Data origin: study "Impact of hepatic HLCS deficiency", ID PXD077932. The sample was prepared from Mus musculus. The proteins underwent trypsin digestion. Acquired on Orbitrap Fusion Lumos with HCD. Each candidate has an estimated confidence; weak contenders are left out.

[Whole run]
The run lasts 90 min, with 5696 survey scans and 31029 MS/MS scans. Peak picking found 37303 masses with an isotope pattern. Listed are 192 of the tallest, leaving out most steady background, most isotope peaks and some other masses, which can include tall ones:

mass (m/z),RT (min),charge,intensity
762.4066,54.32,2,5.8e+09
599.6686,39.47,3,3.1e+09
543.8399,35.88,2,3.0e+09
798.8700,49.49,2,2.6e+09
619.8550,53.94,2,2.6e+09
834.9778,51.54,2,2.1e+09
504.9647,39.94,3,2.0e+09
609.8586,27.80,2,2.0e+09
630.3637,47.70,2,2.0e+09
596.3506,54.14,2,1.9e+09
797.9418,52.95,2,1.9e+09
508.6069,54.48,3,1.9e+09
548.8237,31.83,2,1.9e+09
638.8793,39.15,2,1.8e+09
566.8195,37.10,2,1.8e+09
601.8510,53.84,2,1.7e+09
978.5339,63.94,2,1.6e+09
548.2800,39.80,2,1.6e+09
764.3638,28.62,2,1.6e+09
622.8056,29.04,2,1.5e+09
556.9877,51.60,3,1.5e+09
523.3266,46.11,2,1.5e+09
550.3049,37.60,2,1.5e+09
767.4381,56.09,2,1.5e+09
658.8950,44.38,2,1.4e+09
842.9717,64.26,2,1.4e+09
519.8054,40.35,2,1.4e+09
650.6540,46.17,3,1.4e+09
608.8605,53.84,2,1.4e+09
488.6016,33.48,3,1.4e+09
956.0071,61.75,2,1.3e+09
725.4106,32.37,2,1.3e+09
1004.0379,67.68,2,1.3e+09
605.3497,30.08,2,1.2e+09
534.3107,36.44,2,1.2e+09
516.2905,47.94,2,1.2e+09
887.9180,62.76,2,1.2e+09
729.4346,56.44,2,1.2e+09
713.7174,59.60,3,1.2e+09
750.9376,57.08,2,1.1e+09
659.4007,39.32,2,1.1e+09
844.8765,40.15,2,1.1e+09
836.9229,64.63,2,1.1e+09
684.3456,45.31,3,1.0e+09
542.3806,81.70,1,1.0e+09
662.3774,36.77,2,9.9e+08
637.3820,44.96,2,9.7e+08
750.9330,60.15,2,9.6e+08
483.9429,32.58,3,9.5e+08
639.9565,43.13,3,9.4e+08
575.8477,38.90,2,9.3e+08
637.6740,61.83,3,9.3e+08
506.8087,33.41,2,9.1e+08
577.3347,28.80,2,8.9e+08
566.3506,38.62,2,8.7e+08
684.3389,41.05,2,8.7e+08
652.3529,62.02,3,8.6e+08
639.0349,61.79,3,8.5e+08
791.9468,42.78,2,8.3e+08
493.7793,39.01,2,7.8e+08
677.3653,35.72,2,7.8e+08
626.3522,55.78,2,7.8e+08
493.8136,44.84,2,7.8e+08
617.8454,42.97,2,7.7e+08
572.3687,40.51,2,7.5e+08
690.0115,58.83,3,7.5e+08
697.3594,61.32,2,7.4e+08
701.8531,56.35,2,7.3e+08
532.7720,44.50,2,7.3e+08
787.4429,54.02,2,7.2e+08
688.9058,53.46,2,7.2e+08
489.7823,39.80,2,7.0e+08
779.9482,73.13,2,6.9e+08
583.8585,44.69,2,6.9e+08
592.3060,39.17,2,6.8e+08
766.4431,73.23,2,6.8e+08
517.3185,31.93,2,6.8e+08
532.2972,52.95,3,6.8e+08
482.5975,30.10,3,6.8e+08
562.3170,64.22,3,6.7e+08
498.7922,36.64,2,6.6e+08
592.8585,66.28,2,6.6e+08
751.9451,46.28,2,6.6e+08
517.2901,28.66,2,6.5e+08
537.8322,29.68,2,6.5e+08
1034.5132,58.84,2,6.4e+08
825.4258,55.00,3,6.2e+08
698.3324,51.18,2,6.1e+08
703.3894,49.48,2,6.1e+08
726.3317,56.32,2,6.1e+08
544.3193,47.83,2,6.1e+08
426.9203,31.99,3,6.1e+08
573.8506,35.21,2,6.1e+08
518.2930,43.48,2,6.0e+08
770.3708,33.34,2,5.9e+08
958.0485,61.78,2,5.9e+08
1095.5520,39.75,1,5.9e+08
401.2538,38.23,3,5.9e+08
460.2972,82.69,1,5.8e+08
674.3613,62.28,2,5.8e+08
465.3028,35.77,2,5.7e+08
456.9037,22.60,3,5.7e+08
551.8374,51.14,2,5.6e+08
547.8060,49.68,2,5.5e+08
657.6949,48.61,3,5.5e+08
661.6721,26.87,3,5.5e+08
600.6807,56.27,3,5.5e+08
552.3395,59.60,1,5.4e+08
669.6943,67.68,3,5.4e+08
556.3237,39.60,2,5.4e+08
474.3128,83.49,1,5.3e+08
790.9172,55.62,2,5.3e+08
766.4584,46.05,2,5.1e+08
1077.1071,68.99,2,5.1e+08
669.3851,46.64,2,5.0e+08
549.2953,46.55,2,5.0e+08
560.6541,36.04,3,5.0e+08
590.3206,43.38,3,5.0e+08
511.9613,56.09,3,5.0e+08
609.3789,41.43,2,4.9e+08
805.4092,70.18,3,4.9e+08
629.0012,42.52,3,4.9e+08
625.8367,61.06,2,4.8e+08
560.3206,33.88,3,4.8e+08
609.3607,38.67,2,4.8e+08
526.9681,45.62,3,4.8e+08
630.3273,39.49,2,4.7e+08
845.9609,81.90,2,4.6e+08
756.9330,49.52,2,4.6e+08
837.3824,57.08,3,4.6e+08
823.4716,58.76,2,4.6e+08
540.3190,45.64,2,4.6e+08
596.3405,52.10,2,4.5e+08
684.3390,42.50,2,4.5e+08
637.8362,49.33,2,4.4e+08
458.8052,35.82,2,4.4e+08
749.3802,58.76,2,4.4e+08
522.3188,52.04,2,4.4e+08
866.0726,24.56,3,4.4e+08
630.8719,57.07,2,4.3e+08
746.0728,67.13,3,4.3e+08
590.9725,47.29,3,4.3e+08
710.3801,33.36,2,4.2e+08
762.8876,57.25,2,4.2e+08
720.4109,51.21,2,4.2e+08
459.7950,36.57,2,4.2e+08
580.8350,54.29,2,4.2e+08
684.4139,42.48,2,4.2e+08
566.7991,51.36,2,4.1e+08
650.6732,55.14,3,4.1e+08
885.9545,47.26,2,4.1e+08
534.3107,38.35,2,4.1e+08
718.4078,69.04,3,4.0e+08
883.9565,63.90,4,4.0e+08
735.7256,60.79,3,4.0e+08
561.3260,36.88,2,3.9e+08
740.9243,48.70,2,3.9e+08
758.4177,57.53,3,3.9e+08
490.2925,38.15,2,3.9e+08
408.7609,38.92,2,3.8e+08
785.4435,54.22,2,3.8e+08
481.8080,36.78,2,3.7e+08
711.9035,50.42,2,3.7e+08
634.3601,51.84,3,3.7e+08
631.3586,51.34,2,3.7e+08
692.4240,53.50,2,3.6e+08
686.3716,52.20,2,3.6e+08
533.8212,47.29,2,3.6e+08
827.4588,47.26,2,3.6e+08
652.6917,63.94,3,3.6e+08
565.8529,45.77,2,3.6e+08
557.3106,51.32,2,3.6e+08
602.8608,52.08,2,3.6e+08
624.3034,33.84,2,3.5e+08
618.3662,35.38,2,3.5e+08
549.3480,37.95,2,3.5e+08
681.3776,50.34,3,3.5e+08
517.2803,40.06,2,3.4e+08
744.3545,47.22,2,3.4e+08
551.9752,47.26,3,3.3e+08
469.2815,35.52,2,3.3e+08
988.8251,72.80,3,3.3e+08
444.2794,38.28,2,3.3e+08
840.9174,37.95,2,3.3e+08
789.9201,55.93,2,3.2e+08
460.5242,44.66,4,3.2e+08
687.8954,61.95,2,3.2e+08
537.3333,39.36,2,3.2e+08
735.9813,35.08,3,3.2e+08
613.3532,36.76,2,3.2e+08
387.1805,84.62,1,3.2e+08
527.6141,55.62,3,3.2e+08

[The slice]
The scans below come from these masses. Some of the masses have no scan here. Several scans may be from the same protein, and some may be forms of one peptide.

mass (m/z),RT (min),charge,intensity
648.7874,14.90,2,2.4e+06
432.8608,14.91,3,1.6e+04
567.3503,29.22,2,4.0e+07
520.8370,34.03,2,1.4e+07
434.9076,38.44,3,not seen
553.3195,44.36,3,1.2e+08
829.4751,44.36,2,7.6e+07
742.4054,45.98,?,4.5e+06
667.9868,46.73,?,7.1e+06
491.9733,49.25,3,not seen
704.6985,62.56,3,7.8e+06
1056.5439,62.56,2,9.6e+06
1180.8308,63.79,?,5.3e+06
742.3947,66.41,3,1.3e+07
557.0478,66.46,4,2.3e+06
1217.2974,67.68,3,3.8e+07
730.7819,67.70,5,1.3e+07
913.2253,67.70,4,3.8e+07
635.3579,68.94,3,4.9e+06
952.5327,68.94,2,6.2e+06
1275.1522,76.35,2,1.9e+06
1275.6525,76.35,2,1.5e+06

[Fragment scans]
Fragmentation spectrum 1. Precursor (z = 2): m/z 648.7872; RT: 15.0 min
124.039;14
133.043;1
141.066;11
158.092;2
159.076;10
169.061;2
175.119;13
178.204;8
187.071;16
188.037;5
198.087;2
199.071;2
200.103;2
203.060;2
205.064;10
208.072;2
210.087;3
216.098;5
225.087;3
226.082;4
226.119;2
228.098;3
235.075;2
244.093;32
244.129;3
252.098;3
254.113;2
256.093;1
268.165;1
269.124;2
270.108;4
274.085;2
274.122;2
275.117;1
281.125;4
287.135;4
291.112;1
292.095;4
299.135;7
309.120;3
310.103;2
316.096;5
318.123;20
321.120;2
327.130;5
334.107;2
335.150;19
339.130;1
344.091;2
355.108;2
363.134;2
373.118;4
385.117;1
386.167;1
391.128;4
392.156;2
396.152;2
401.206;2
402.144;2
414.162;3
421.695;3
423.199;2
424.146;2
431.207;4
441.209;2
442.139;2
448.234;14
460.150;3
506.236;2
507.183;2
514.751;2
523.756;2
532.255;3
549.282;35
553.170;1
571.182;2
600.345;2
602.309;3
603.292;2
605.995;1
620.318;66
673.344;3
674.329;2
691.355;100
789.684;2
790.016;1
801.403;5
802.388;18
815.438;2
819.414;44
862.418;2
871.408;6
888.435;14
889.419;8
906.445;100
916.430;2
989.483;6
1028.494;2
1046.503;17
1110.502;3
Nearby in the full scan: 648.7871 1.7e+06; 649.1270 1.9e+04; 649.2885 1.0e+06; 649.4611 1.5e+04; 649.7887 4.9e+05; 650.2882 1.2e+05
Ions assigned:
| m/z | ion |
|---|---|
| 175.12 | y1 |
| 335.15 | y2 |
| 448.23 | y3 |
| 549.28 | y4 |
| 620.32 | y5 |
| 691.36 | y6 |
| 819.41 | y7 |
| 906.45 | y8 |
| 1110.50 | y10 |
| 187.07 | b2 |
| 244.09 | b3 |
| 391.13 | b4 |
| 158.09 | y1-NH3 |
| 318.12 | y2-NH3 |
| 431.21 | y3-NH3 |
| 532.26 | y4-NH3 |
| 602.31 | y5-H2O |
| 603.29 | y5-NH3 |
| 673.34 | y6-H2O |
| 674.33 | y6-NH3 |
| 801.40 | y7-H2O |
| 802.39 | y7-NH3 |
| 401.21 | y7-H2O++ |
| 888.44 | y8-H2O |
| 889.42 | y8-NH3 |
| 989.48 | y9-CH4SO |
| 1046.50 | y10-CH4SO |
| 169.06 | b2-H2O |
| 226.08 | b3-H2O |
| 327.13 | b4-CH4SO |
| 373.12 | b4-H2O |
| 414.16 | b5-CH4SO |
| 460.15 | b5-H2O |
| 159.08 | a2 |
| 216.10 | a3 |
| 363.13 | a4 |
| 200.10 | internal QA |
| 205.06 | internal GM[+15.9949] |
| 226.12 | internal AAT-H2O |
| 235.08 | internal M[+15.9949]S |
| 244.13 | internal AAT |
| 269.12 | internal SQA-H2O |
| 274.09 | internal GM[+15.9949]S-H2O |
| 274.12 | internal IC[+57.0215] |
| 287.14 | internal SQA |
| 292.10 | internal GM[+15.9949]S |
| 316.10 | internal EGM[+15.9949]-H2O |
| 334.11 | internal EGM[+15.9949] |
| 133.04 | immonium C(cam) |
Candidates:
#1 GEGM[+15.9949]SQAATIC[+57.0215]R	99%

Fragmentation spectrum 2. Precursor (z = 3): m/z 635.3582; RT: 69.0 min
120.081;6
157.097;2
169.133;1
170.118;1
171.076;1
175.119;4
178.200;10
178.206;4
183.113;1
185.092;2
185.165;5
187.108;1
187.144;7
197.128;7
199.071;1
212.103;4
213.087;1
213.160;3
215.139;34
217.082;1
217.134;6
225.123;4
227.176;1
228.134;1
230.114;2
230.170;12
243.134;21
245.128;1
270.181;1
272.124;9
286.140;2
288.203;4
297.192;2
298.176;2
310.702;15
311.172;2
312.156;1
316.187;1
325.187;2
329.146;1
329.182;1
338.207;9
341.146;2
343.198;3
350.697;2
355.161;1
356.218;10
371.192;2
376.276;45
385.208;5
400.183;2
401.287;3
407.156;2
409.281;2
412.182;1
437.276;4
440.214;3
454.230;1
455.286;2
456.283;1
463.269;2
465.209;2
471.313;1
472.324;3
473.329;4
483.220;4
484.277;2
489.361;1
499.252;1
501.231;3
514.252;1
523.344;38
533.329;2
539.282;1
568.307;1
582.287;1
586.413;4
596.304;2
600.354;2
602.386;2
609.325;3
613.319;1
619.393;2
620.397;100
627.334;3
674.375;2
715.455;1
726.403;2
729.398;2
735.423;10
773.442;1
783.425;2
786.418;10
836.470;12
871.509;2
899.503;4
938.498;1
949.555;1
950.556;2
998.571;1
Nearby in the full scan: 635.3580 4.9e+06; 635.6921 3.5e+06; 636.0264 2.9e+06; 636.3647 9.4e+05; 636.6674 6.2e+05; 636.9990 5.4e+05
Ions assigned:
| m/z | ion |
|---|---|
| 376.28 | y1 |
| 523.34 | y2 |
| 620.40 | y3 |
| 310.70 | y3++ |
| 735.42 | y4 |
| 836.47 | y5 |
| 949.56 | y6 |
| 243.13 | b2 |
| 356.22 | b3 |
| 455.29 | b4 |
| 627.33 | b6 |
| 726.40 | b7 |
| 783.43 | b8 |
| 602.39 | y3-H2O |
| 225.12 | b2-H2O |
| 338.21 | b3-H2O |
| 437.28 | b4-H2O |
| 609.33 | b6-H2O |
| 215.14 | a2 |
| 157.10 | internal VG |
| 185.09 | internal DP-CO |
| 185.17 | internal LV-CO |
| 199.07 | internal TD-H2O |
| 212.10 | internal GAT-H2O |
| 213.09 | internal DP |
| 213.16 | internal LV |
| 217.08 | internal TD |
| 217.13 | internal PF-CO |
| 227.18 | internal IL |
| 228.13 | internal VGA |
| 230.11 | internal GAT |
| 245.13 | internal PF |
| 270.18 | internal LVG |
| 272.12 | internal VGD |
| 298.18 | internal TIT-H2O |
| 316.19 | internal TIT |
| 329.15 | internal GDVG |
| 329.18 | internal VGAT |
| 343.20 | internal GATI |
| 371.19 | internal VGDV |
| 385.21 | internal LVGD |
| 120.08 | immonium F |
| 230.17 | tag ion |
Candidates:
#1 EILVGDVGATITDPFK[+229.1629]	99%

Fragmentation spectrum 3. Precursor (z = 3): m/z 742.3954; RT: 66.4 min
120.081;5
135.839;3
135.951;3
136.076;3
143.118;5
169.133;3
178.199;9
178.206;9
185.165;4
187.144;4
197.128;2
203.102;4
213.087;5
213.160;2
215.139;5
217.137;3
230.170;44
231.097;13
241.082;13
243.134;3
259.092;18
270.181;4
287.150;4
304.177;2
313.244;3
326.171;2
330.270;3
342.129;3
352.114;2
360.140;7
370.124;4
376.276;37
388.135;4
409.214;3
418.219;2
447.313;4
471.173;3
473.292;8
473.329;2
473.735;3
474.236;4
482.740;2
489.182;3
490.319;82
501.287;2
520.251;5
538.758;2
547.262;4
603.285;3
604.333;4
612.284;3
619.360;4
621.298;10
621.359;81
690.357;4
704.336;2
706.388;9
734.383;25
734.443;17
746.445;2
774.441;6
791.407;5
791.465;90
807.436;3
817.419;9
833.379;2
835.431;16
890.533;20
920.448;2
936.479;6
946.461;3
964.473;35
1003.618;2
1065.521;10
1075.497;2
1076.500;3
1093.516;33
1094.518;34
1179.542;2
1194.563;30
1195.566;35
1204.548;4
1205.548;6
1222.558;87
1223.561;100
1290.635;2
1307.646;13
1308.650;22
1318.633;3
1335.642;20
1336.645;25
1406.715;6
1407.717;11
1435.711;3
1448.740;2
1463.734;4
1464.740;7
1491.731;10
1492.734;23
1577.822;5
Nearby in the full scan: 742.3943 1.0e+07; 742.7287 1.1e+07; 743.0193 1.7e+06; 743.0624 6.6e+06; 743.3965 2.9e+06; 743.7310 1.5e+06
Ions assigned:
| m/z | ion |
|---|---|
| 376.28 | y1 |
| 490.32 | y2 |
| 621.36 | y3 |
| 734.44 | y4 |
| 791.47 | y5 |
| 890.53 | y6 |
| 1003.62 | y7 |
| 304.18 | b2 |
| 520.25 | b4 |
| 621.30 | b5 |
| 734.38 | b6 |
| 835.43 | b7 |
| 418.22 | b7++ |
| 964.47 | b8 |
| 482.74 | b8++ |
| 1093.52 | b9 |
| 547.26 | b9++ |
| 1222.56 | b10 |
| 1335.64 | b11 |
| 1491.73 | b13 |
| 473.29 | y2-NH3 |
| 604.33 | y3-NH3 |
| 774.44 | y5-NH3 |
| 287.15 | b2-NH3 |
| 603.29 | b5-H2O |
| 817.42 | b7-H2O |
| 409.21 | b7-H2O++ |
| 946.46 | b8-H2O |
| 473.74 | b8-H2O++ |
| 1075.50 | b9-H2O |
| 1204.55 | b10-H2O |
| 706.39 | a6 |
| 807.44 | a7 |
| 936.48 | a8 |
| 1065.52 | a9 |
| 1194.56 | a10 |
| 1307.65 | a11 |
| 1463.73 | a13 |
| 185.17 | internal LV-CO |
| 187.14 | internal TI-CO |
| 197.13 | internal TI-H2O |
| 203.10 | internal ET-CO |
| 213.09 | internal ET-H2O |
| 213.16 | internal LV |
| 215.14 | internal TI |
| 231.10 | internal ET |
| 241.08 | internal EE-H2O |
| 243.13 | internal EL |
| 259.09 | internal EE |
| 270.18 | internal LVG |
| 342.13 | internal TEE-H2O |
| 360.14 | internal TEE |
| 370.12 | internal EEE-H2O |
| 388.14 | internal EEE |
| 489.18 | internal TEEE |
| 120.08 | immonium F |
| 230.17 | tag ion |
| 1076.50 | b9-H2O 13C |
| 1094.52 | b9 13C |
| 1195.57 | a10 13C |
| 1205.55 | b10-H2O 13C |
| 1223.56 | b10 13C |
| 1336.65 | b11 13C |
Candidates:
#1 FRSETITEEELVGLMNK[+229.1629]	99%

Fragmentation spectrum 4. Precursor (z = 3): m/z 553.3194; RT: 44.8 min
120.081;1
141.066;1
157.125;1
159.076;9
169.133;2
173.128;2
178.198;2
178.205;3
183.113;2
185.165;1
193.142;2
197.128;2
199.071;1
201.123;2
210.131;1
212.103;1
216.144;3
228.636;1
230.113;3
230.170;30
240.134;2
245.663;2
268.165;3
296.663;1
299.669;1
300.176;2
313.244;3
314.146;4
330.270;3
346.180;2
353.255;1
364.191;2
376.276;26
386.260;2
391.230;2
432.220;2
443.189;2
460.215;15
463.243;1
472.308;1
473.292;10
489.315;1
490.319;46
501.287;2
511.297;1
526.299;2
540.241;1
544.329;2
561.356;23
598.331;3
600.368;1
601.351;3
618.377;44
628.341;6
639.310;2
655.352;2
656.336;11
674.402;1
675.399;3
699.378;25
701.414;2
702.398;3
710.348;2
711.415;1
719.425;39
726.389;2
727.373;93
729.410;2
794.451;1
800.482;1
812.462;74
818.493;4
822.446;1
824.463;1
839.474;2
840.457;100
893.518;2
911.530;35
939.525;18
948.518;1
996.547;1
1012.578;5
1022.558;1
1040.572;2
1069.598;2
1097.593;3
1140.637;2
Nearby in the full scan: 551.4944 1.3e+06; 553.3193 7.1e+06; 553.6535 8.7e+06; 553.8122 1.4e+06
Ions assigned:
| m/z | ion |
|---|---|
| 376.28 | y1 |
| 490.32 | y2 |
| 245.66 | y2++ |
| 561.36 | y3 |
| 618.38 | y4 |
| 719.43 | y5 |
| 818.49 | y6 |
| 460.22 | b4 |
| 656.34 | b6 |
| 727.37 | b7 |
| 364.19 | b7++ |
| 840.46 | b8 |
| 939.53 | b9 |
| 1040.57 | b10 |
| 1097.59 | b11 |
| 472.31 | y2-H2O |
| 473.29 | y2-NH3 |
| 544.33 | y3-NH3 |
| 600.37 | y4-H2O |
| 601.35 | y4-NH3 |
| 701.41 | y5-H2O |
| 702.40 | y5-NH3 |
| 800.48 | y6-H2O |
| 199.07 | b2-H2O |
| 443.19 | b4-NH3 |
| 540.24 | b5-NH3 |
| 639.31 | b6-NH3 |
| 710.35 | b7-NH3 |
| 822.45 | b8-H2O |
| 1022.56 | b10-H2O |
| 432.22 | a4 |
| 628.34 | a6 |
| 699.38 | a7 |
| 812.46 | a8 |
| 911.53 | a9 |
| 1012.58 | a10 |
| 1069.60 | a11 |
| 141.07 | internal TG-H2O |
| 159.08 | internal TG |
| 169.13 | internal PV-CO |
| 173.13 | internal VT-CO |
| 183.11 | internal VT-H2O |
| 197.13 | internal PV |
| 201.12 | internal VT |
| 212.10 | internal TGA-H2O |
| 230.11 | internal TGA |
| 268.17 | internal PVA |
| 230.17 | tag ion |
Candidates:
#1 [+42.0106]-SSSRPVALVTGANK[+229.1629]	99%

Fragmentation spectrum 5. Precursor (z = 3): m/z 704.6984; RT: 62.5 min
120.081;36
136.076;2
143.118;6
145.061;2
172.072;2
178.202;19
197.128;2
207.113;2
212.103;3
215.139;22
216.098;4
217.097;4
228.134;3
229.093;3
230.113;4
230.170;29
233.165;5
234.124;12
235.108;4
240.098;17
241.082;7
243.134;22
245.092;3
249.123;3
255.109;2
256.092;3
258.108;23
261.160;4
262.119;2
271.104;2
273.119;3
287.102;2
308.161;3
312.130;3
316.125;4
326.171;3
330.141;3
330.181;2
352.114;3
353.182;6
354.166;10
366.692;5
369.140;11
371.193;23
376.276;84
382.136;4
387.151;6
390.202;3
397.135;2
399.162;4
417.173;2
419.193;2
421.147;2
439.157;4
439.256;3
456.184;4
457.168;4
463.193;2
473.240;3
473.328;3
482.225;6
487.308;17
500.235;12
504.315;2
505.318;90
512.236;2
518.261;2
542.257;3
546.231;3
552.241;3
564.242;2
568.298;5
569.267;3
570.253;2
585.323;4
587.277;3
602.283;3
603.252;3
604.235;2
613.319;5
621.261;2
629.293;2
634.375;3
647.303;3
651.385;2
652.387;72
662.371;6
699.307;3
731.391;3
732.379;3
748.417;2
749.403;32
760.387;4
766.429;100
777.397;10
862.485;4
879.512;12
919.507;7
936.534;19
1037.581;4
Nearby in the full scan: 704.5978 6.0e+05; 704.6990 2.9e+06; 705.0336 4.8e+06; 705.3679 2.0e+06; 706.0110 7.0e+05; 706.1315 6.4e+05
Ions assigned:
| m/z | ion |
|---|---|
| 376.28 | y1 |
| 505.32 | y2 |
| 652.39 | y3 |
| 766.43 | y4 |
| 879.51 | y5 |
| 936.53 | y6 |
| 1037.58 | y7 |
| 243.13 | b2 |
| 371.19 | b3 |
| 500.24 | b4 |
| 613.32 | b5 |
| 760.39 | b6 |
| 487.31 | y2-H2O |
| 634.38 | y3-H2O |
| 748.42 | y4-H2O |
| 749.40 | y4-NH3 |
| 862.49 | y5-NH3 |
| 919.51 | y6-NH3 |
| 353.18 | b3-H2O |
| 354.17 | b3-NH3 |
| 482.23 | b4-H2O |
| 215.14 | a2 |
| 585.32 | a5 |
| 145.06 | internal SG |
| 172.07 | internal GN |
| 207.11 | internal FS-CO |
| 216.10 | internal NT |
| 217.10 | internal FS-H2O |
| 228.13 | internal IN |
| 229.09 | internal GGN |
| 230.11 | internal EQ-CO |
| 233.17 | internal LF-CO |
| 234.12 | internal NF-CO |
| 235.11 | internal FS |
| 240.10 | internal EQ-H2O |
| 255.11 | internal GNT-H2O |
| 258.11 | internal EQ |
| 261.16 | internal LF |
| 262.12 | internal NF |
| 273.12 | internal GNT |
| 316.13 | internal SGGN |
| 330.14 | internal GGNT |
| 369.14 | internal EQE-H2O |
| 387.15 | internal EQE |
| 390.20 | internal ELF |
| 518.26 | internal QELF |
| 120.08 | immonium F |
| 230.17 | tag ion |
Candidates:
#1 LEQELFSGGNTGINFEK[+229.1629]	99%

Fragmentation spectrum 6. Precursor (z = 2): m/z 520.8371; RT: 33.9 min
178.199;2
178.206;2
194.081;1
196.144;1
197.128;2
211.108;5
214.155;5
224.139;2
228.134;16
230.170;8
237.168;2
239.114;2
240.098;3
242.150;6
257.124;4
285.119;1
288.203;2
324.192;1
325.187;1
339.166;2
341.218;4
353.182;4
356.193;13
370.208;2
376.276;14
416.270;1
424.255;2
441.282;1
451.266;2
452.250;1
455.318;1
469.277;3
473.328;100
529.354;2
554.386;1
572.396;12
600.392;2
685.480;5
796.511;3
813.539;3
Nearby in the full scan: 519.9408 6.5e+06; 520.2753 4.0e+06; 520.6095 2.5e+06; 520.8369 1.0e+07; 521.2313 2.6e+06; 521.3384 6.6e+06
Ions assigned:
| m/z | ion |
|---|---|
| 376.28 | y1 |
| 473.33 | y2 |
| 572.40 | y3 |
| 685.48 | y4 |
| 813.54 | y5 |
| 228.13 | b2 |
| 356.19 | b3 |
| 469.28 | b4 |
| 455.32 | y2-H2O |
| 554.39 | y3-H2O |
| 796.51 | y5-NH3 |
| 211.11 | b2-NH3 |
| 339.17 | b3-NH3 |
| 451.27 | b4-H2O |
| 452.25 | b4-NH3 |
| 441.28 | a4 |
| 197.13 | internal VP |
| 214.16 | internal QL-CO |
| 242.15 | internal QL |
| 257.12 | internal QQ |
| 341.22 | internal QLV |
| 370.21 | internal QQL |
| 230.17 | tag ion |
Candidates:
#1 VQQLVPK[+229.1629]	99%

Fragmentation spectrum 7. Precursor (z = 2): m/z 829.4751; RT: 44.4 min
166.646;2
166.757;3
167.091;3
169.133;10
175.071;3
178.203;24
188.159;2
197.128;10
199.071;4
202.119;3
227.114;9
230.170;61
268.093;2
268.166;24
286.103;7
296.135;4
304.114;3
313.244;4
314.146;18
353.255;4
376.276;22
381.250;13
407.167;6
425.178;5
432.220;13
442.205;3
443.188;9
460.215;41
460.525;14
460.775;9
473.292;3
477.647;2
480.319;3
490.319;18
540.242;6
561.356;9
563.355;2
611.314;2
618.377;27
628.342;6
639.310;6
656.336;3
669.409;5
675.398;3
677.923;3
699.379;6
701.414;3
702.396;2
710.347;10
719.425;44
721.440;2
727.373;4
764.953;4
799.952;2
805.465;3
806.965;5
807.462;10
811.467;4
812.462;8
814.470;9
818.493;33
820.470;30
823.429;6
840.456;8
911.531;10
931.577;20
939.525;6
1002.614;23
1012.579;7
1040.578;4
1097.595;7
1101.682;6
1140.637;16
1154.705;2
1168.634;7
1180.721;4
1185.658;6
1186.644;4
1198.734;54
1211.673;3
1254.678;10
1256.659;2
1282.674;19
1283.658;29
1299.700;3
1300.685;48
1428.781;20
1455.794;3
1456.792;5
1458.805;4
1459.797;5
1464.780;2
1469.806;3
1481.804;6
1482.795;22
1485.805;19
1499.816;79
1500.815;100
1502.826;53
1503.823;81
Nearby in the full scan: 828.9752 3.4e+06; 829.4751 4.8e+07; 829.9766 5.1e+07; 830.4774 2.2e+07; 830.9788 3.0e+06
The same neutral mass as scan 4, in a different charge state and at about the same time. The peaks in common include that scan's b10, b11, y1, y2, y3, y4, y5 and y6.
Ions assigned:
| m/z | ion |
|---|---|
| 376.28 | y1 |
| 490.32 | y2 |
| 561.36 | y3 |
| 618.38 | y4 |
| 719.43 | y5 |
| 818.49 | y6 |
| 931.58 | y7 |
| 1002.61 | y8 |
| 1101.68 | y9 |
| 1198.73 | y10 |
| 677.92 | y11++ |
| 721.44 | y12++ |
| 764.95 | y13++ |
| 304.11 | b3 |
| 460.22 | b4 |
| 656.34 | b6 |
| 727.37 | b7 |
| 840.46 | b8 |
| 939.53 | b9 |
| 1040.58 | b10 |
| 1097.60 | b11 |
| 1168.63 | b12 |
| 1282.67 | b13 |
| 473.29 | y2-NH3 |
| 701.41 | y5-H2O |
| 702.40 | y5-NH3 |
| 1180.72 | y10-H2O |
| 669.41 | y11-NH3++ |
| 199.07 | b2-H2O |
| 286.10 | b3-H2O |
| 442.21 | b4-H2O |
| 443.19 | b4-NH3 |
| 540.24 | b5-NH3 |
| 639.31 | b6-NH3 |
| 710.35 | b7-NH3 |
| 823.43 | b8-NH3 |
| 432.22 | a4 |
| 628.34 | a6 |
| 699.38 | a7 |
| 812.46 | a8 |
| 911.53 | a9 |
| 1012.58 | a10 |
| 1140.64 | a12 |
| 1254.68 | a13 |
| 820.47 | parent-H2O++ |
| 268.17 | internal PVA |
| 381.25 | internal PVAL |
| 480.32 | internal PVALV |
| 230.17 | tag ion |
Candidates:
#1 [+42.0106]-SSSRPVALVTGANK[+229.1629]	99%

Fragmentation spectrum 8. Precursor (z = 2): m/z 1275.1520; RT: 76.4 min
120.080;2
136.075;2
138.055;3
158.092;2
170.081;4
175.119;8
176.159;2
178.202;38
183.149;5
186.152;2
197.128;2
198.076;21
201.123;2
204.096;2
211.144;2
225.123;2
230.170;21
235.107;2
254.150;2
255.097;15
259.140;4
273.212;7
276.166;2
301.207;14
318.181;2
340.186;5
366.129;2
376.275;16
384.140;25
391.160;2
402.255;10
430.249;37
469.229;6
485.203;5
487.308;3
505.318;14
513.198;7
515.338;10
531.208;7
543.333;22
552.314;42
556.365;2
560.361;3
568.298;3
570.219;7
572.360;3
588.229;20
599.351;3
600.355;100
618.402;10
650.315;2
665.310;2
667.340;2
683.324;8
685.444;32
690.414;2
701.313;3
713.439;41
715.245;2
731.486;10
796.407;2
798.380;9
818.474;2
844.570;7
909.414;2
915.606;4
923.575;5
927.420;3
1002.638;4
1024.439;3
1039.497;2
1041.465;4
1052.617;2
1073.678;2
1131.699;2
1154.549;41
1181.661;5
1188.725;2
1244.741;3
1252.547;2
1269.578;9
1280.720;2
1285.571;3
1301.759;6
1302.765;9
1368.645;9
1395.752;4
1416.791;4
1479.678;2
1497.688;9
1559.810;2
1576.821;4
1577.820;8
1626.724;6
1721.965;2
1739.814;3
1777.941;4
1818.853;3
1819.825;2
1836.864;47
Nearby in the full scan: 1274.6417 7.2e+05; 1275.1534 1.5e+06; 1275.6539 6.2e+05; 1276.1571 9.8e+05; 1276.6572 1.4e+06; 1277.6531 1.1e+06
Ions assigned:
| m/z | ion |
|---|---|
| 175.12 | y1 |
| 276.17 | y2 |
| 552.31 | y4 |
| 667.34 | y5 |
| 798.38 | y6 |
| 927.42 | y7 |
| 1041.47 | y8 |
| 1154.55 | y9 |
| 1269.58 | y10 |
| 1368.65 | y11 |
| 1497.69 | y12 |
| 1626.72 | y13 |
| 1739.81 | y14 |
| 1836.86 | y15 |
| 301.21 | b1 |
| 430.25 | b2 |
| 543.33 | b3 |
| 600.36 | b4 |
| 713.44 | b5 |
| 923.58 | b7 |
| 1052.62 | b8 |
| 1181.66 | b9 |
| 1280.72 | b10 |
| 1395.75 | b11 |
| 158.09 | y1-NH3 |
| 259.14 | y2-NH3 |
| 650.32 | y5-NH3 |
| 909.41 | y7-H2O |
| 1024.44 | y8-NH3 |
| 1252.55 | y10-NH3 |
| 1479.68 | y12-H2O |
| 1818.85 | y15-H2O |
| 1819.83 | y15-NH3 |
| 273.21 | a1 |
| 402.26 | a2 |
| 515.34 | a3 |
| 572.36 | a4 |
| 685.44 | a5 |
| 183.15 | internal IP-CO |
| 211.14 | internal IP |
| 340.19 | internal PLE |
| 469.23 | internal PLEE |
| 568.30 | internal PLEEV |
| 683.32 | internal PLEEVD |
| 136.08 | immonium Y |
| 230.17 | tag ion |
Candidates:
#1 [+229.1629]-AELGIPLEEVDLNEMDYLTR	99%

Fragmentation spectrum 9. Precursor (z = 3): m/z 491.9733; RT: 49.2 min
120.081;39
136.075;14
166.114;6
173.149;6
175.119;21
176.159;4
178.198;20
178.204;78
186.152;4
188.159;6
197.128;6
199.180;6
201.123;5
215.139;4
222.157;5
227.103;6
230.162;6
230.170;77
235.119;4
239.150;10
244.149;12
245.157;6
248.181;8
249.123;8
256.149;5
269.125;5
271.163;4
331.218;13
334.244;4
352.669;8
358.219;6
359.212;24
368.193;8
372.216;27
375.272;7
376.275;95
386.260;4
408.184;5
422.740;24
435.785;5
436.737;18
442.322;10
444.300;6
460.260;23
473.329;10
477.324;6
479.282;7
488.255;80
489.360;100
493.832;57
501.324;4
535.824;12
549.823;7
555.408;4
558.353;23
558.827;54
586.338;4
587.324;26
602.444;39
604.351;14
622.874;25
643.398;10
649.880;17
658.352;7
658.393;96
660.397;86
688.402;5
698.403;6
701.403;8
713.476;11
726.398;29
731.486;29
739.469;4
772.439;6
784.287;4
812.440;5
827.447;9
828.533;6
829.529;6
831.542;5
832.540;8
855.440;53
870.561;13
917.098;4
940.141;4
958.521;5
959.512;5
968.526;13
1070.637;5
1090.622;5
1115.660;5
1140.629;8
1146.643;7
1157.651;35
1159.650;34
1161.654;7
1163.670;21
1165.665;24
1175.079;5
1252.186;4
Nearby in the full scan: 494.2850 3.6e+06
Ions assigned:
| m/z | ion |
|---|---|
| 376.28 | y1 |
| 489.36 | y2 |
| 602.44 | y3 |
| 731.49 | y4 |
| 444.30 | y5++ |
| 493.83 | y6++ |
| 558.35 | y7++ |
| 359.21 | b1 |
| 488.26 | b2 |
| 587.32 | b3 |
| 372.22 | b4++ |
| 436.74 | b5++ |
| 549.82 | b7++ |
| 713.48 | y4-H2O |
| 870.56 | y5-NH3 |
| 435.79 | y5-NH3++ |
| 726.40 | b4-NH3 |
| 855.44 | b5-NH3 |
| 968.53 | b6-NH3 |
| 331.22 | a1 |
| 460.26 | a2 |
| 230.17 | tag ion |
Candidates:
#1 [+229.1629]-EEVREILK[+229.1629]	99%

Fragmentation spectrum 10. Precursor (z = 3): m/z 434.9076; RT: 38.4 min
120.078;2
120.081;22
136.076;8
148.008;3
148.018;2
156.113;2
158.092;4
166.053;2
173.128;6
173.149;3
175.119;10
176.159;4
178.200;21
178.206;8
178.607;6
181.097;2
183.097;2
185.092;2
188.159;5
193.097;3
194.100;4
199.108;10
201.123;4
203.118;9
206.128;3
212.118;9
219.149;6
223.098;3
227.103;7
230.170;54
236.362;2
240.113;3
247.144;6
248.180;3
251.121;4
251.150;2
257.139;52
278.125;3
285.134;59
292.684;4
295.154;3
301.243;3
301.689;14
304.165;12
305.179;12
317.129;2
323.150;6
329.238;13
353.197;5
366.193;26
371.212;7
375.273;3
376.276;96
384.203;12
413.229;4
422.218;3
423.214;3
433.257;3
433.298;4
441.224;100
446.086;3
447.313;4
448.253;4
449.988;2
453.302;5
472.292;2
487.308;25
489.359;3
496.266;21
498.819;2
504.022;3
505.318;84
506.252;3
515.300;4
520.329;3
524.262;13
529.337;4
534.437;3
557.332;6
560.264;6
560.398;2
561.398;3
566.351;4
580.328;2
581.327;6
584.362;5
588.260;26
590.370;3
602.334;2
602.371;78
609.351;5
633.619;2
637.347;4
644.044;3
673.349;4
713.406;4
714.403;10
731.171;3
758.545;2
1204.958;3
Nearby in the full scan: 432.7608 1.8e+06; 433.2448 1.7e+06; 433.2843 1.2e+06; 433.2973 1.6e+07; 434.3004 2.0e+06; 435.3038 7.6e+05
Ions assigned:
| m/z | ion |
|---|---|
| 376.28 | y1 |
| 505.32 | y2 |
| 602.37 | y3 |
| 301.69 | y3++ |
| 285.13 | b2 |
| 384.20 | b3 |
| 441.22 | b4 |
| 588.26 | b5 |
| 487.31 | y2-H2O |
| 584.36 | y3-H2O |
| 292.68 | y3-H2O++ |
| 366.19 | b3-H2O |
| 423.21 | b4-H2O |
| 524.26 | b5-CH4SO |
| 637.35 | b6-CH4SO |
| 257.14 | a2 |
| 413.23 | a4 |
| 560.26 | a5 |
| 199.11 | internal PE-CO |
| 219.15 | internal FV-CO |
| 227.10 | internal PE |
| 247.14 | internal FV |
| 304.17 | internal FVG |
| 120.08 | immonium F |
| 230.17 | tag ion |
Candidates:
#1 HFVGM[+15.9949]LPEK[+229.1629]	99%

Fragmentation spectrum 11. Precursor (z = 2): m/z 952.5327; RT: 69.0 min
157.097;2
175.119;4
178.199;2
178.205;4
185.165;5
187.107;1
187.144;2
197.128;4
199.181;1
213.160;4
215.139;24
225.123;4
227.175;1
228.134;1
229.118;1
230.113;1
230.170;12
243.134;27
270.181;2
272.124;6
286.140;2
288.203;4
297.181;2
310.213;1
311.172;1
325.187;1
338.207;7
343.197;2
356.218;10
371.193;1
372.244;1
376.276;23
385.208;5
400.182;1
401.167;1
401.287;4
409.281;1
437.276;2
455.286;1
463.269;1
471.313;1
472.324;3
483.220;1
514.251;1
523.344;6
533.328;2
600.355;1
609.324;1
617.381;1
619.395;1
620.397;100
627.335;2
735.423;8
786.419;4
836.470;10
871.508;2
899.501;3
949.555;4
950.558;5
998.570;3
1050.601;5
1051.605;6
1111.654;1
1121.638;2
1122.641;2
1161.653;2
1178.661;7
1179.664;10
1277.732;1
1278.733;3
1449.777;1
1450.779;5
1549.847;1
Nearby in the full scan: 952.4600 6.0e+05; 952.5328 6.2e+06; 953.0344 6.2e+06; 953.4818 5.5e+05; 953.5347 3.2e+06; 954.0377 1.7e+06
The same neutral mass as scan 2, in a different charge state and at about the same time. Shared peaks include scan 2's b4, b6, y1, y2, y3, y4, y5 and y6.
Ions assigned:
| m/z | ion |
|---|---|
| 376.28 | y1 |
| 523.34 | y2 |
| 620.40 | y3 |
| 735.42 | y4 |
| 836.47 | y5 |
| 949.56 | y6 |
| 1050.60 | y7 |
| 1121.64 | y8 |
| 1178.66 | y9 |
| 1277.73 | y10 |
| 1449.78 | y12 |
| 243.13 | b2 |
| 356.22 | b3 |
| 455.29 | b4 |
| 627.34 | b6 |
| 225.12 | b2-H2O |
| 338.21 | b3-H2O |
| 437.28 | b4-H2O |
| 609.32 | b6-H2O |
| 215.14 | a2 |
| 157.10 | internal VG |
| 185.17 | internal LV-CO |
| 199.18 | internal IL-CO |
| 213.16 | internal LV |
| 227.18 | internal IL |
| 228.13 | internal VGA |
| 230.11 | internal GAT |
| 270.18 | internal LVG |
| 272.12 | internal VGD |
| 343.20 | internal GATI |
| 371.19 | internal VGDV |
| 385.21 | internal LVGD |
| 230.17 | tag ion |
| 950.56 | y6 13C |
| 1122.64 | y8 13C |
Candidates:
#1 EILVGDVGATITDPFK[+229.1629]	99%

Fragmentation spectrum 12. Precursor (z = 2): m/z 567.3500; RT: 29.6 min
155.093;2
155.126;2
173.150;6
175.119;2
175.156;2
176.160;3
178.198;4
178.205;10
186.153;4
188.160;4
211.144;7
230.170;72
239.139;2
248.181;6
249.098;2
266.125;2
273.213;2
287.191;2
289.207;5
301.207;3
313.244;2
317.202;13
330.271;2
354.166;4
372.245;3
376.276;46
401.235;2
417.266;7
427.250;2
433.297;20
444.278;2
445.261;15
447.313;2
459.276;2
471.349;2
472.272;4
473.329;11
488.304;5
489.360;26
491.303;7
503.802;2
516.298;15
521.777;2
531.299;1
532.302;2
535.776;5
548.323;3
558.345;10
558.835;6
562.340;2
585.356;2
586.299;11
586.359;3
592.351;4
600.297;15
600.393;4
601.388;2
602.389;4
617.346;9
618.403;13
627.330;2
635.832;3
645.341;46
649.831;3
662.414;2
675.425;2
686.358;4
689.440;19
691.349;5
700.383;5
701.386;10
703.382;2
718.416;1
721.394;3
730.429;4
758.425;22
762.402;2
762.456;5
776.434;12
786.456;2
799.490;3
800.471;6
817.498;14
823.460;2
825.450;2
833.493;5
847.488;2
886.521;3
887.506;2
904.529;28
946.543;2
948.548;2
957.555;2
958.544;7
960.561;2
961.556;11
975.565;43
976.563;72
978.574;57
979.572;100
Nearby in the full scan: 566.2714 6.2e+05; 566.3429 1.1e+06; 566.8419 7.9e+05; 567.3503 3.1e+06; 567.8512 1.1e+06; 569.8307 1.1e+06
Ions assigned:
| m/z | ion |
|---|---|
| 376.28 | y1 |
| 489.36 | y2 |
| 618.40 | y3 |
| 675.43 | y4 |
| 762.46 | y5 |
| 833.49 | y6 |
| 301.21 | b1 |
| 372.25 | b2 |
| 459.28 | b3 |
| 516.30 | b4 |
| 645.34 | b5 |
| 758.43 | b6 |
| 471.35 | y2-H2O |
| 600.39 | y3-H2O |
| 627.33 | b5-H2O |
| 273.21 | a1 |
| 488.30 | a4 |
| 617.35 | a5 |
| 730.43 | a6 |
| 558.35 | parent-H2O++ |
| 558.84 | parent-NH3++ |
| 230.17 | tag ion |
Candidates:
#1 [+229.1629]-AASGEIK[+229.1629]	99%

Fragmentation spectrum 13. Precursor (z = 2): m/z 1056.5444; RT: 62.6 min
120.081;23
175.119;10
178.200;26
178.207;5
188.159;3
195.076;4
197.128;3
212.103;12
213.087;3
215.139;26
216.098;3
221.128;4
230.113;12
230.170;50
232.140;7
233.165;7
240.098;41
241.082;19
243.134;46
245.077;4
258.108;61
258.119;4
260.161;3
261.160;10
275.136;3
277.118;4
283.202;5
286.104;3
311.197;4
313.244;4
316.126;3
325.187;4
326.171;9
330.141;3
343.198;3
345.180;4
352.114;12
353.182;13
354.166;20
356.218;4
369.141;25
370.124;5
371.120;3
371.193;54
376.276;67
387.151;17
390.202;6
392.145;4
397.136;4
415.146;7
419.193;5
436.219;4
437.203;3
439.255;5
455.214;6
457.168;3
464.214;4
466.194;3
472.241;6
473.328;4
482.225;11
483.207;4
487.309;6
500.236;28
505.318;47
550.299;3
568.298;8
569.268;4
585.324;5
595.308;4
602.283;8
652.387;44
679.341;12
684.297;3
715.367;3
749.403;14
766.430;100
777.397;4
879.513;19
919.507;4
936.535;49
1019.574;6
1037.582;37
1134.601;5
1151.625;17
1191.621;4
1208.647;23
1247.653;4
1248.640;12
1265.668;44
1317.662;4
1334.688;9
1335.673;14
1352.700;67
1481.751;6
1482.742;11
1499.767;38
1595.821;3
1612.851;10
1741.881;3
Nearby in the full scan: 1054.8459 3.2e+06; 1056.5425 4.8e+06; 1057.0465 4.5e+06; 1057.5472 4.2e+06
Same neutral mass as scan 5, in a different charge state and at about the same time. The peaks in common include that scan's b4, y1, y2, y3, y4, y5, y6 and y7.
Ions assigned:
| m/z | ion |
|---|---|
| 376.28 | y1 |
| 505.32 | y2 |
| 652.39 | y3 |
| 766.43 | y4 |
| 879.51 | y5 |
| 936.54 | y6 |
| 1037.58 | y7 |
| 1151.63 | y8 |
| 1208.65 | y9 |
| 1265.67 | y10 |
| 1352.70 | y11 |
| 1499.77 | y12 |
| 1612.85 | y13 |
| 1741.88 | y14 |
| 243.13 | b2 |
| 371.19 | b3 |
| 500.24 | b4 |
| 487.31 | y2-H2O |
| 749.40 | y4-NH3 |
| 919.51 | y6-NH3 |
| 1019.57 | y7-H2O |
| 1134.60 | y8-NH3 |
| 1191.62 | y9-NH3 |
| 1247.65 | y10-H2O |
| 1248.64 | y10-NH3 |
| 1334.69 | y11-H2O |
| 1335.67 | y11-NH3 |
| 1481.75 | y12-H2O |
| 1482.74 | y12-NH3 |
| 1595.82 | y13-NH3 |
| 353.18 | b3-H2O |
| 354.17 | b3-NH3 |
| 482.23 | b4-H2O |
| 483.21 | b4-NH3 |
| 595.31 | b5-H2O |
| 215.14 | a2 |
| 343.20 | a3 |
| 472.24 | a4 |
| 216.10 | internal NT |
| 230.11 | internal EQ-CO |
| 233.17 | internal LF-CO |
| 240.10 | internal EQ-H2O |
| 258.11 | internal EQ |
| 261.16 | internal LF |
| 277.12 | internal FE |
| 316.13 | internal SGGN |
| 330.14 | internal GGNT |
| 369.14 | internal EQE-H2O |
| 387.15 | internal EQE |
| 390.20 | internal ELF |
| 120.08 | immonium F |
| 230.17 | tag ion |
Candidates:
#1 LEQELFSGGNTGINFEK[+229.1629]	99%

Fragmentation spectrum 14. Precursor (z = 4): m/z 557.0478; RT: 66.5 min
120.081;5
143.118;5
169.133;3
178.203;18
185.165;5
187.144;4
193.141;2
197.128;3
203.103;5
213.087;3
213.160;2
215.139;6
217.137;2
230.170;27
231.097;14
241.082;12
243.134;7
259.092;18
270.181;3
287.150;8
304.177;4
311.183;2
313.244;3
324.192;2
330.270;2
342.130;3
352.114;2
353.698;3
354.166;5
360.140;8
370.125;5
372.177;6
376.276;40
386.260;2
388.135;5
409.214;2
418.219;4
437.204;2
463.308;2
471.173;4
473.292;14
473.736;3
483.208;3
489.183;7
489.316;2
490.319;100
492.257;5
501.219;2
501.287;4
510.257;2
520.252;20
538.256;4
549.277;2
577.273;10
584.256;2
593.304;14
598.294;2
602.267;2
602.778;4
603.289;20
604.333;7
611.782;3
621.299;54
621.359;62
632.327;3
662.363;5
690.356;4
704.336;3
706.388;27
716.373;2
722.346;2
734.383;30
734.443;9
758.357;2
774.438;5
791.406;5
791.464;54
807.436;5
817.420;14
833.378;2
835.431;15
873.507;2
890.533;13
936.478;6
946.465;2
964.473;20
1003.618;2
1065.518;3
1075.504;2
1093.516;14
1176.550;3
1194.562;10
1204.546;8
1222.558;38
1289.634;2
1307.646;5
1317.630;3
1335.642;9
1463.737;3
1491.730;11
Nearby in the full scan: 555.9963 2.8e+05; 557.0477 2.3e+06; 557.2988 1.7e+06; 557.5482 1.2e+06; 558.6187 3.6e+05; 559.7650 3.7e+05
Same neutral mass as scan 3, at another charge and at about the same time. Shared peaks include scan 3's b13, y1, y2, y3, y4, y5, y6 and y7.
Ions assigned:
| m/z | ion |
|---|---|
| 376.28 | y1 |
| 490.32 | y2 |
| 621.36 | y3 |
| 311.18 | y3++ |
| 734.44 | y4 |
| 791.46 | y5 |
| 890.53 | y6 |
| 1003.62 | y7 |
| 304.18 | b2 |
| 520.25 | b4 |
| 621.30 | b5 |
| 734.38 | b6 |
| 835.43 | b7 |
| 418.22 | b7++ |
| 964.47 | b8 |
| 1093.52 | b9 |
| 1222.56 | b10 |
| 611.78 | b10++ |
| 1335.64 | b11 |
| 1491.73 | b13 |
| 473.29 | y2-NH3 |
| 604.33 | y3-NH3 |
| 774.44 | y5-NH3 |
| 873.51 | y6-NH3 |
| 287.15 | b2-NH3 |
| 603.29 | b5-H2O |
| 716.37 | b6-H2O |
| 817.42 | b7-H2O |
| 409.21 | b7-H2O++ |
| 946.47 | b8-H2O |
| 473.74 | b8-H2O++ |
| 1075.50 | b9-H2O |
| 538.26 | b9-H2O++ |
| 1204.55 | b10-H2O |
| 602.78 | b10-H2O++ |
| 1317.63 | b11-H2O |
| 492.26 | a4 |
| 593.30 | a5 |
| 706.39 | a6 |
| 807.44 | a7 |
| 936.48 | a8 |
| 1065.52 | a9 |
| 1194.56 | a10 |
| 1307.65 | a11 |
| 1463.74 | a13 |
| 185.17 | internal LV-CO |
| 187.14 | internal TI-CO |
| 197.13 | internal TI-H2O |
| 203.10 | internal ET-CO |
| 213.09 | internal ET-H2O |
| 213.16 | internal LV |
| 215.14 | internal TI |
| 231.10 | internal ET |
| 241.08 | internal EE-H2O |
| 243.13 | internal EL |
| 259.09 | internal EE |
| 270.18 | internal LVG |
| 342.13 | internal TEE-H2O |
| 354.17 | internal EEL-H2O |
| 360.14 | internal TEE |
| 370.13 | internal EEE-H2O |
| 372.18 | internal EEL |
| 388.14 | internal EEE |
| 489.18 | internal TEEE |
| 501.22 | internal EEEL |
| 120.08 | immonium F |
| 230.17 | tag ion |
Candidates:
#1 FRSETITEEELVGLMNK[+229.1629]	99%

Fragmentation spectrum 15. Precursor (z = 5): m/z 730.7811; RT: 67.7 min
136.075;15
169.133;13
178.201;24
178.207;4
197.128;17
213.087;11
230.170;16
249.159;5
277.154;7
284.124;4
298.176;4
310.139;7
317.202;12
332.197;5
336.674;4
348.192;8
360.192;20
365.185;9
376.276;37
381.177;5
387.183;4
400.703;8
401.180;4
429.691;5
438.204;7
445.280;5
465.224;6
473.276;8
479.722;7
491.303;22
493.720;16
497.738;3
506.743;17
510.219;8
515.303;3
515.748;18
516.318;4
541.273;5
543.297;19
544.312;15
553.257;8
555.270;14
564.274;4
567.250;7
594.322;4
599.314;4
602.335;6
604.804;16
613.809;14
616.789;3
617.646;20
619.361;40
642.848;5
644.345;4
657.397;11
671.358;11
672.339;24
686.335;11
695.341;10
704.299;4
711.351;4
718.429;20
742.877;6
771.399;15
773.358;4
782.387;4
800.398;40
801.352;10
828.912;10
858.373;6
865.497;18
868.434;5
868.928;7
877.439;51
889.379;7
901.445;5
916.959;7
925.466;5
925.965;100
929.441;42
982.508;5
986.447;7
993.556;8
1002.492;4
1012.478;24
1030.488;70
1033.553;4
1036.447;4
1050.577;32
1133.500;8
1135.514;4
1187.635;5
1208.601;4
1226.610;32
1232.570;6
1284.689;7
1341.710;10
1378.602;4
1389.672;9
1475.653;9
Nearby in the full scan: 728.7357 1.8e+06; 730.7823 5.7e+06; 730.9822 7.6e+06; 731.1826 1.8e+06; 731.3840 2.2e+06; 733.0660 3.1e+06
Ions assigned:
| m/z | ion |
|---|---|
| 376.28 | y1 |
| 491.30 | y2 |
| 619.36 | y3 |
| 718.43 | y4 |
| 865.50 | y5 |
| 993.56 | y6 |
| 1050.58 | y7 |
| 1187.64 | y8 |
| 594.32 | y8++ |
| 1284.69 | y9 |
| 642.85 | y9++ |
| 1341.71 | y10 |
| 671.36 | y10++ |
| 771.40 | y12++ |
| 828.91 | y13++ |
| 877.44 | y14++ |
| 925.97 | y15++ |
| 617.65 | y15+++ |
| 982.51 | y16++ |
| 317.20 | b1 |
| 543.30 | b3 |
| 672.34 | b4 |
| 800.40 | b6 |
| 929.44 | b7 |
| 1030.49 | b8 |
| 1226.61 | b10 |
| 1389.67 | b11 |
| 602.34 | y3-NH3 |
| 1033.55 | y7-NH3 |
| 868.43 | y14-H2O++ |
| 868.93 | y14-NH3++ |
| 916.96 | y15-H2O++ |
| 711.35 | b5-H2O |
| 782.39 | b6-H2O |
| 1012.48 | b8-H2O |
| 1208.60 | b10-H2O |
| 515.30 | a3 |
| 644.35 | a4 |
| 901.45 | a7 |
| 1002.49 | a8 |
| 169.13 | internal PV-CO |
| 197.13 | internal PV |
| 213.09 | internal PD |
| 249.16 | internal YL-CO |
| 277.15 | internal YL |
| 284.12 | internal PDA |
| 298.18 | internal TPV |
| 310.14 | internal PPD |
| 348.19 | internal YLA |
| 360.19 | internal PVY |
| 381.18 | internal PPDA |
| 473.28 | internal PVYL |
| 510.22 | internal PPDAE |
| 544.31 | internal PVYLA |
| 657.40 | internal PVYLAL |
| 136.08 | immonium Y |
| 230.17 | tag ion |
Candidates:
#1 [+229.1629]-SPEEGAETPVYLALLPPDAEGPHGQFVQDK[+229.1629]	99%

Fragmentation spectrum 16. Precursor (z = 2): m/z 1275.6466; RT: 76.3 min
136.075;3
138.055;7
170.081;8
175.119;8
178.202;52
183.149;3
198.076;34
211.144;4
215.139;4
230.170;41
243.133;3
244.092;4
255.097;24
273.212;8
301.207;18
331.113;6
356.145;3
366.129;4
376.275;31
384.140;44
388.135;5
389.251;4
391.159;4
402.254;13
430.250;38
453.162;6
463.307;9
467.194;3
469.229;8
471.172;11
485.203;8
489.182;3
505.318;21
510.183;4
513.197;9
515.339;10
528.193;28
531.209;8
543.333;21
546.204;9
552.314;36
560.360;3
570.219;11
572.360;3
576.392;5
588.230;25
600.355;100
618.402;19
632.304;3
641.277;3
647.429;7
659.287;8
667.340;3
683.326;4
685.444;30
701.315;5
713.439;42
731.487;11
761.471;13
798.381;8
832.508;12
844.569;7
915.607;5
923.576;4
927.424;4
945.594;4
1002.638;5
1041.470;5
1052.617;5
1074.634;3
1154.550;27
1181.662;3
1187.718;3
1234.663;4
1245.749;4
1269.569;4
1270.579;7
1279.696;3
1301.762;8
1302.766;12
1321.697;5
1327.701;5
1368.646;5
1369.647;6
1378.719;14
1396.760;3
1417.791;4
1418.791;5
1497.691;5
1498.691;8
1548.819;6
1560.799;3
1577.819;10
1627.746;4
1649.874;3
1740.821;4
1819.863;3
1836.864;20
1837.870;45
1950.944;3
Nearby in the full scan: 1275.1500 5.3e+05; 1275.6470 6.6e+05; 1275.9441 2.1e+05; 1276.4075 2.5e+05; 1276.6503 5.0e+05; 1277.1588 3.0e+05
Ions assigned: no assignments
Candidates: unassigned

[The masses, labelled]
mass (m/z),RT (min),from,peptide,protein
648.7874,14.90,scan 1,GEGM[+15.9949]SQAATIC[+57.0215]R,Fah
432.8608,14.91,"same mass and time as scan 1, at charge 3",GEGM[+15.9949]SQAATIC[+57.0215]R,Fah
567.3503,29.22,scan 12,[+229.1629]-AASGEIK[+229.1629],Idi1
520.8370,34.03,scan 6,VQQLVPK[+229.1629],Actn4
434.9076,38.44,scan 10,HFVGM[+15.9949]LPEK[+229.1629],Dstn
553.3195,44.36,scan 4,[+42.0106]-SSSRPVALVTGANK[+229.1629],Cbr1
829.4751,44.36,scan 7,[+42.0106]-SSSRPVALVTGANK[+229.1629],Cbr1
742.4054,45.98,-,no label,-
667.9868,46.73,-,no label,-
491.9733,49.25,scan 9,[+229.1629]-EEVREILK[+229.1629],Idi1
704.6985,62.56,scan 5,LEQELFSGGNTGINFEK[+229.1629],Ddx3x (or a close relative)
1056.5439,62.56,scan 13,LEQELFSGGNTGINFEK[+229.1629],Ddx3x (or a close relative)
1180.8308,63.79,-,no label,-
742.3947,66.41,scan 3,FRSETITEEELVGLMNK[+229.1629],Cbr1
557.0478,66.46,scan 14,FRSETITEEELVGLMNK[+229.1629],Cbr1
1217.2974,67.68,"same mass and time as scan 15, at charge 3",[+229.1629]-SPEEGAETPVYLALLPPDAEGPHGQFVQDK[+229.1629],Cbr1
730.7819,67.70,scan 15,[+229.1629]-SPEEGAETPVYLALLPPDAEGPHGQFVQDK[+229.1629],Cbr1
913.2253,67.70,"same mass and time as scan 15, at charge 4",[+229.1629]-SPEEGAETPVYLALLPPDAEGPHGQFVQDK[+229.1629],Cbr1
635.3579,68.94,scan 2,EILVGDVGATITDPFK[+229.1629],Dstn
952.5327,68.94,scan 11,EILVGDVGATITDPFK[+229.1629],Dstn
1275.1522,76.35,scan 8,[+229.1629]-AELGIPLEEVDLNEMDYLTR,Idi1
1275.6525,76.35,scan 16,no label,-

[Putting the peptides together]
- Scans 2, 10 and 11: 2 peptides of Destrin (Dstn, Q9R0P5). These scans cover residues 54-78 of its 165 residues.
- Scans 3, 4, 7, 14 and 15: 3 peptides of Carbonyl reductase [NADPH] 1 (Cbr1, P48758). These scans cover residues 2-15, 158-174 and 243-272 of its 277 residues.
- Scans 8, 9 and 12: 3 peptides of Isopentenyl-diphosphate Delta-isomerase 1 (Idi1, P58044). These scans cover residues 114-133, 177-184 and 186-192 of its 227 residues.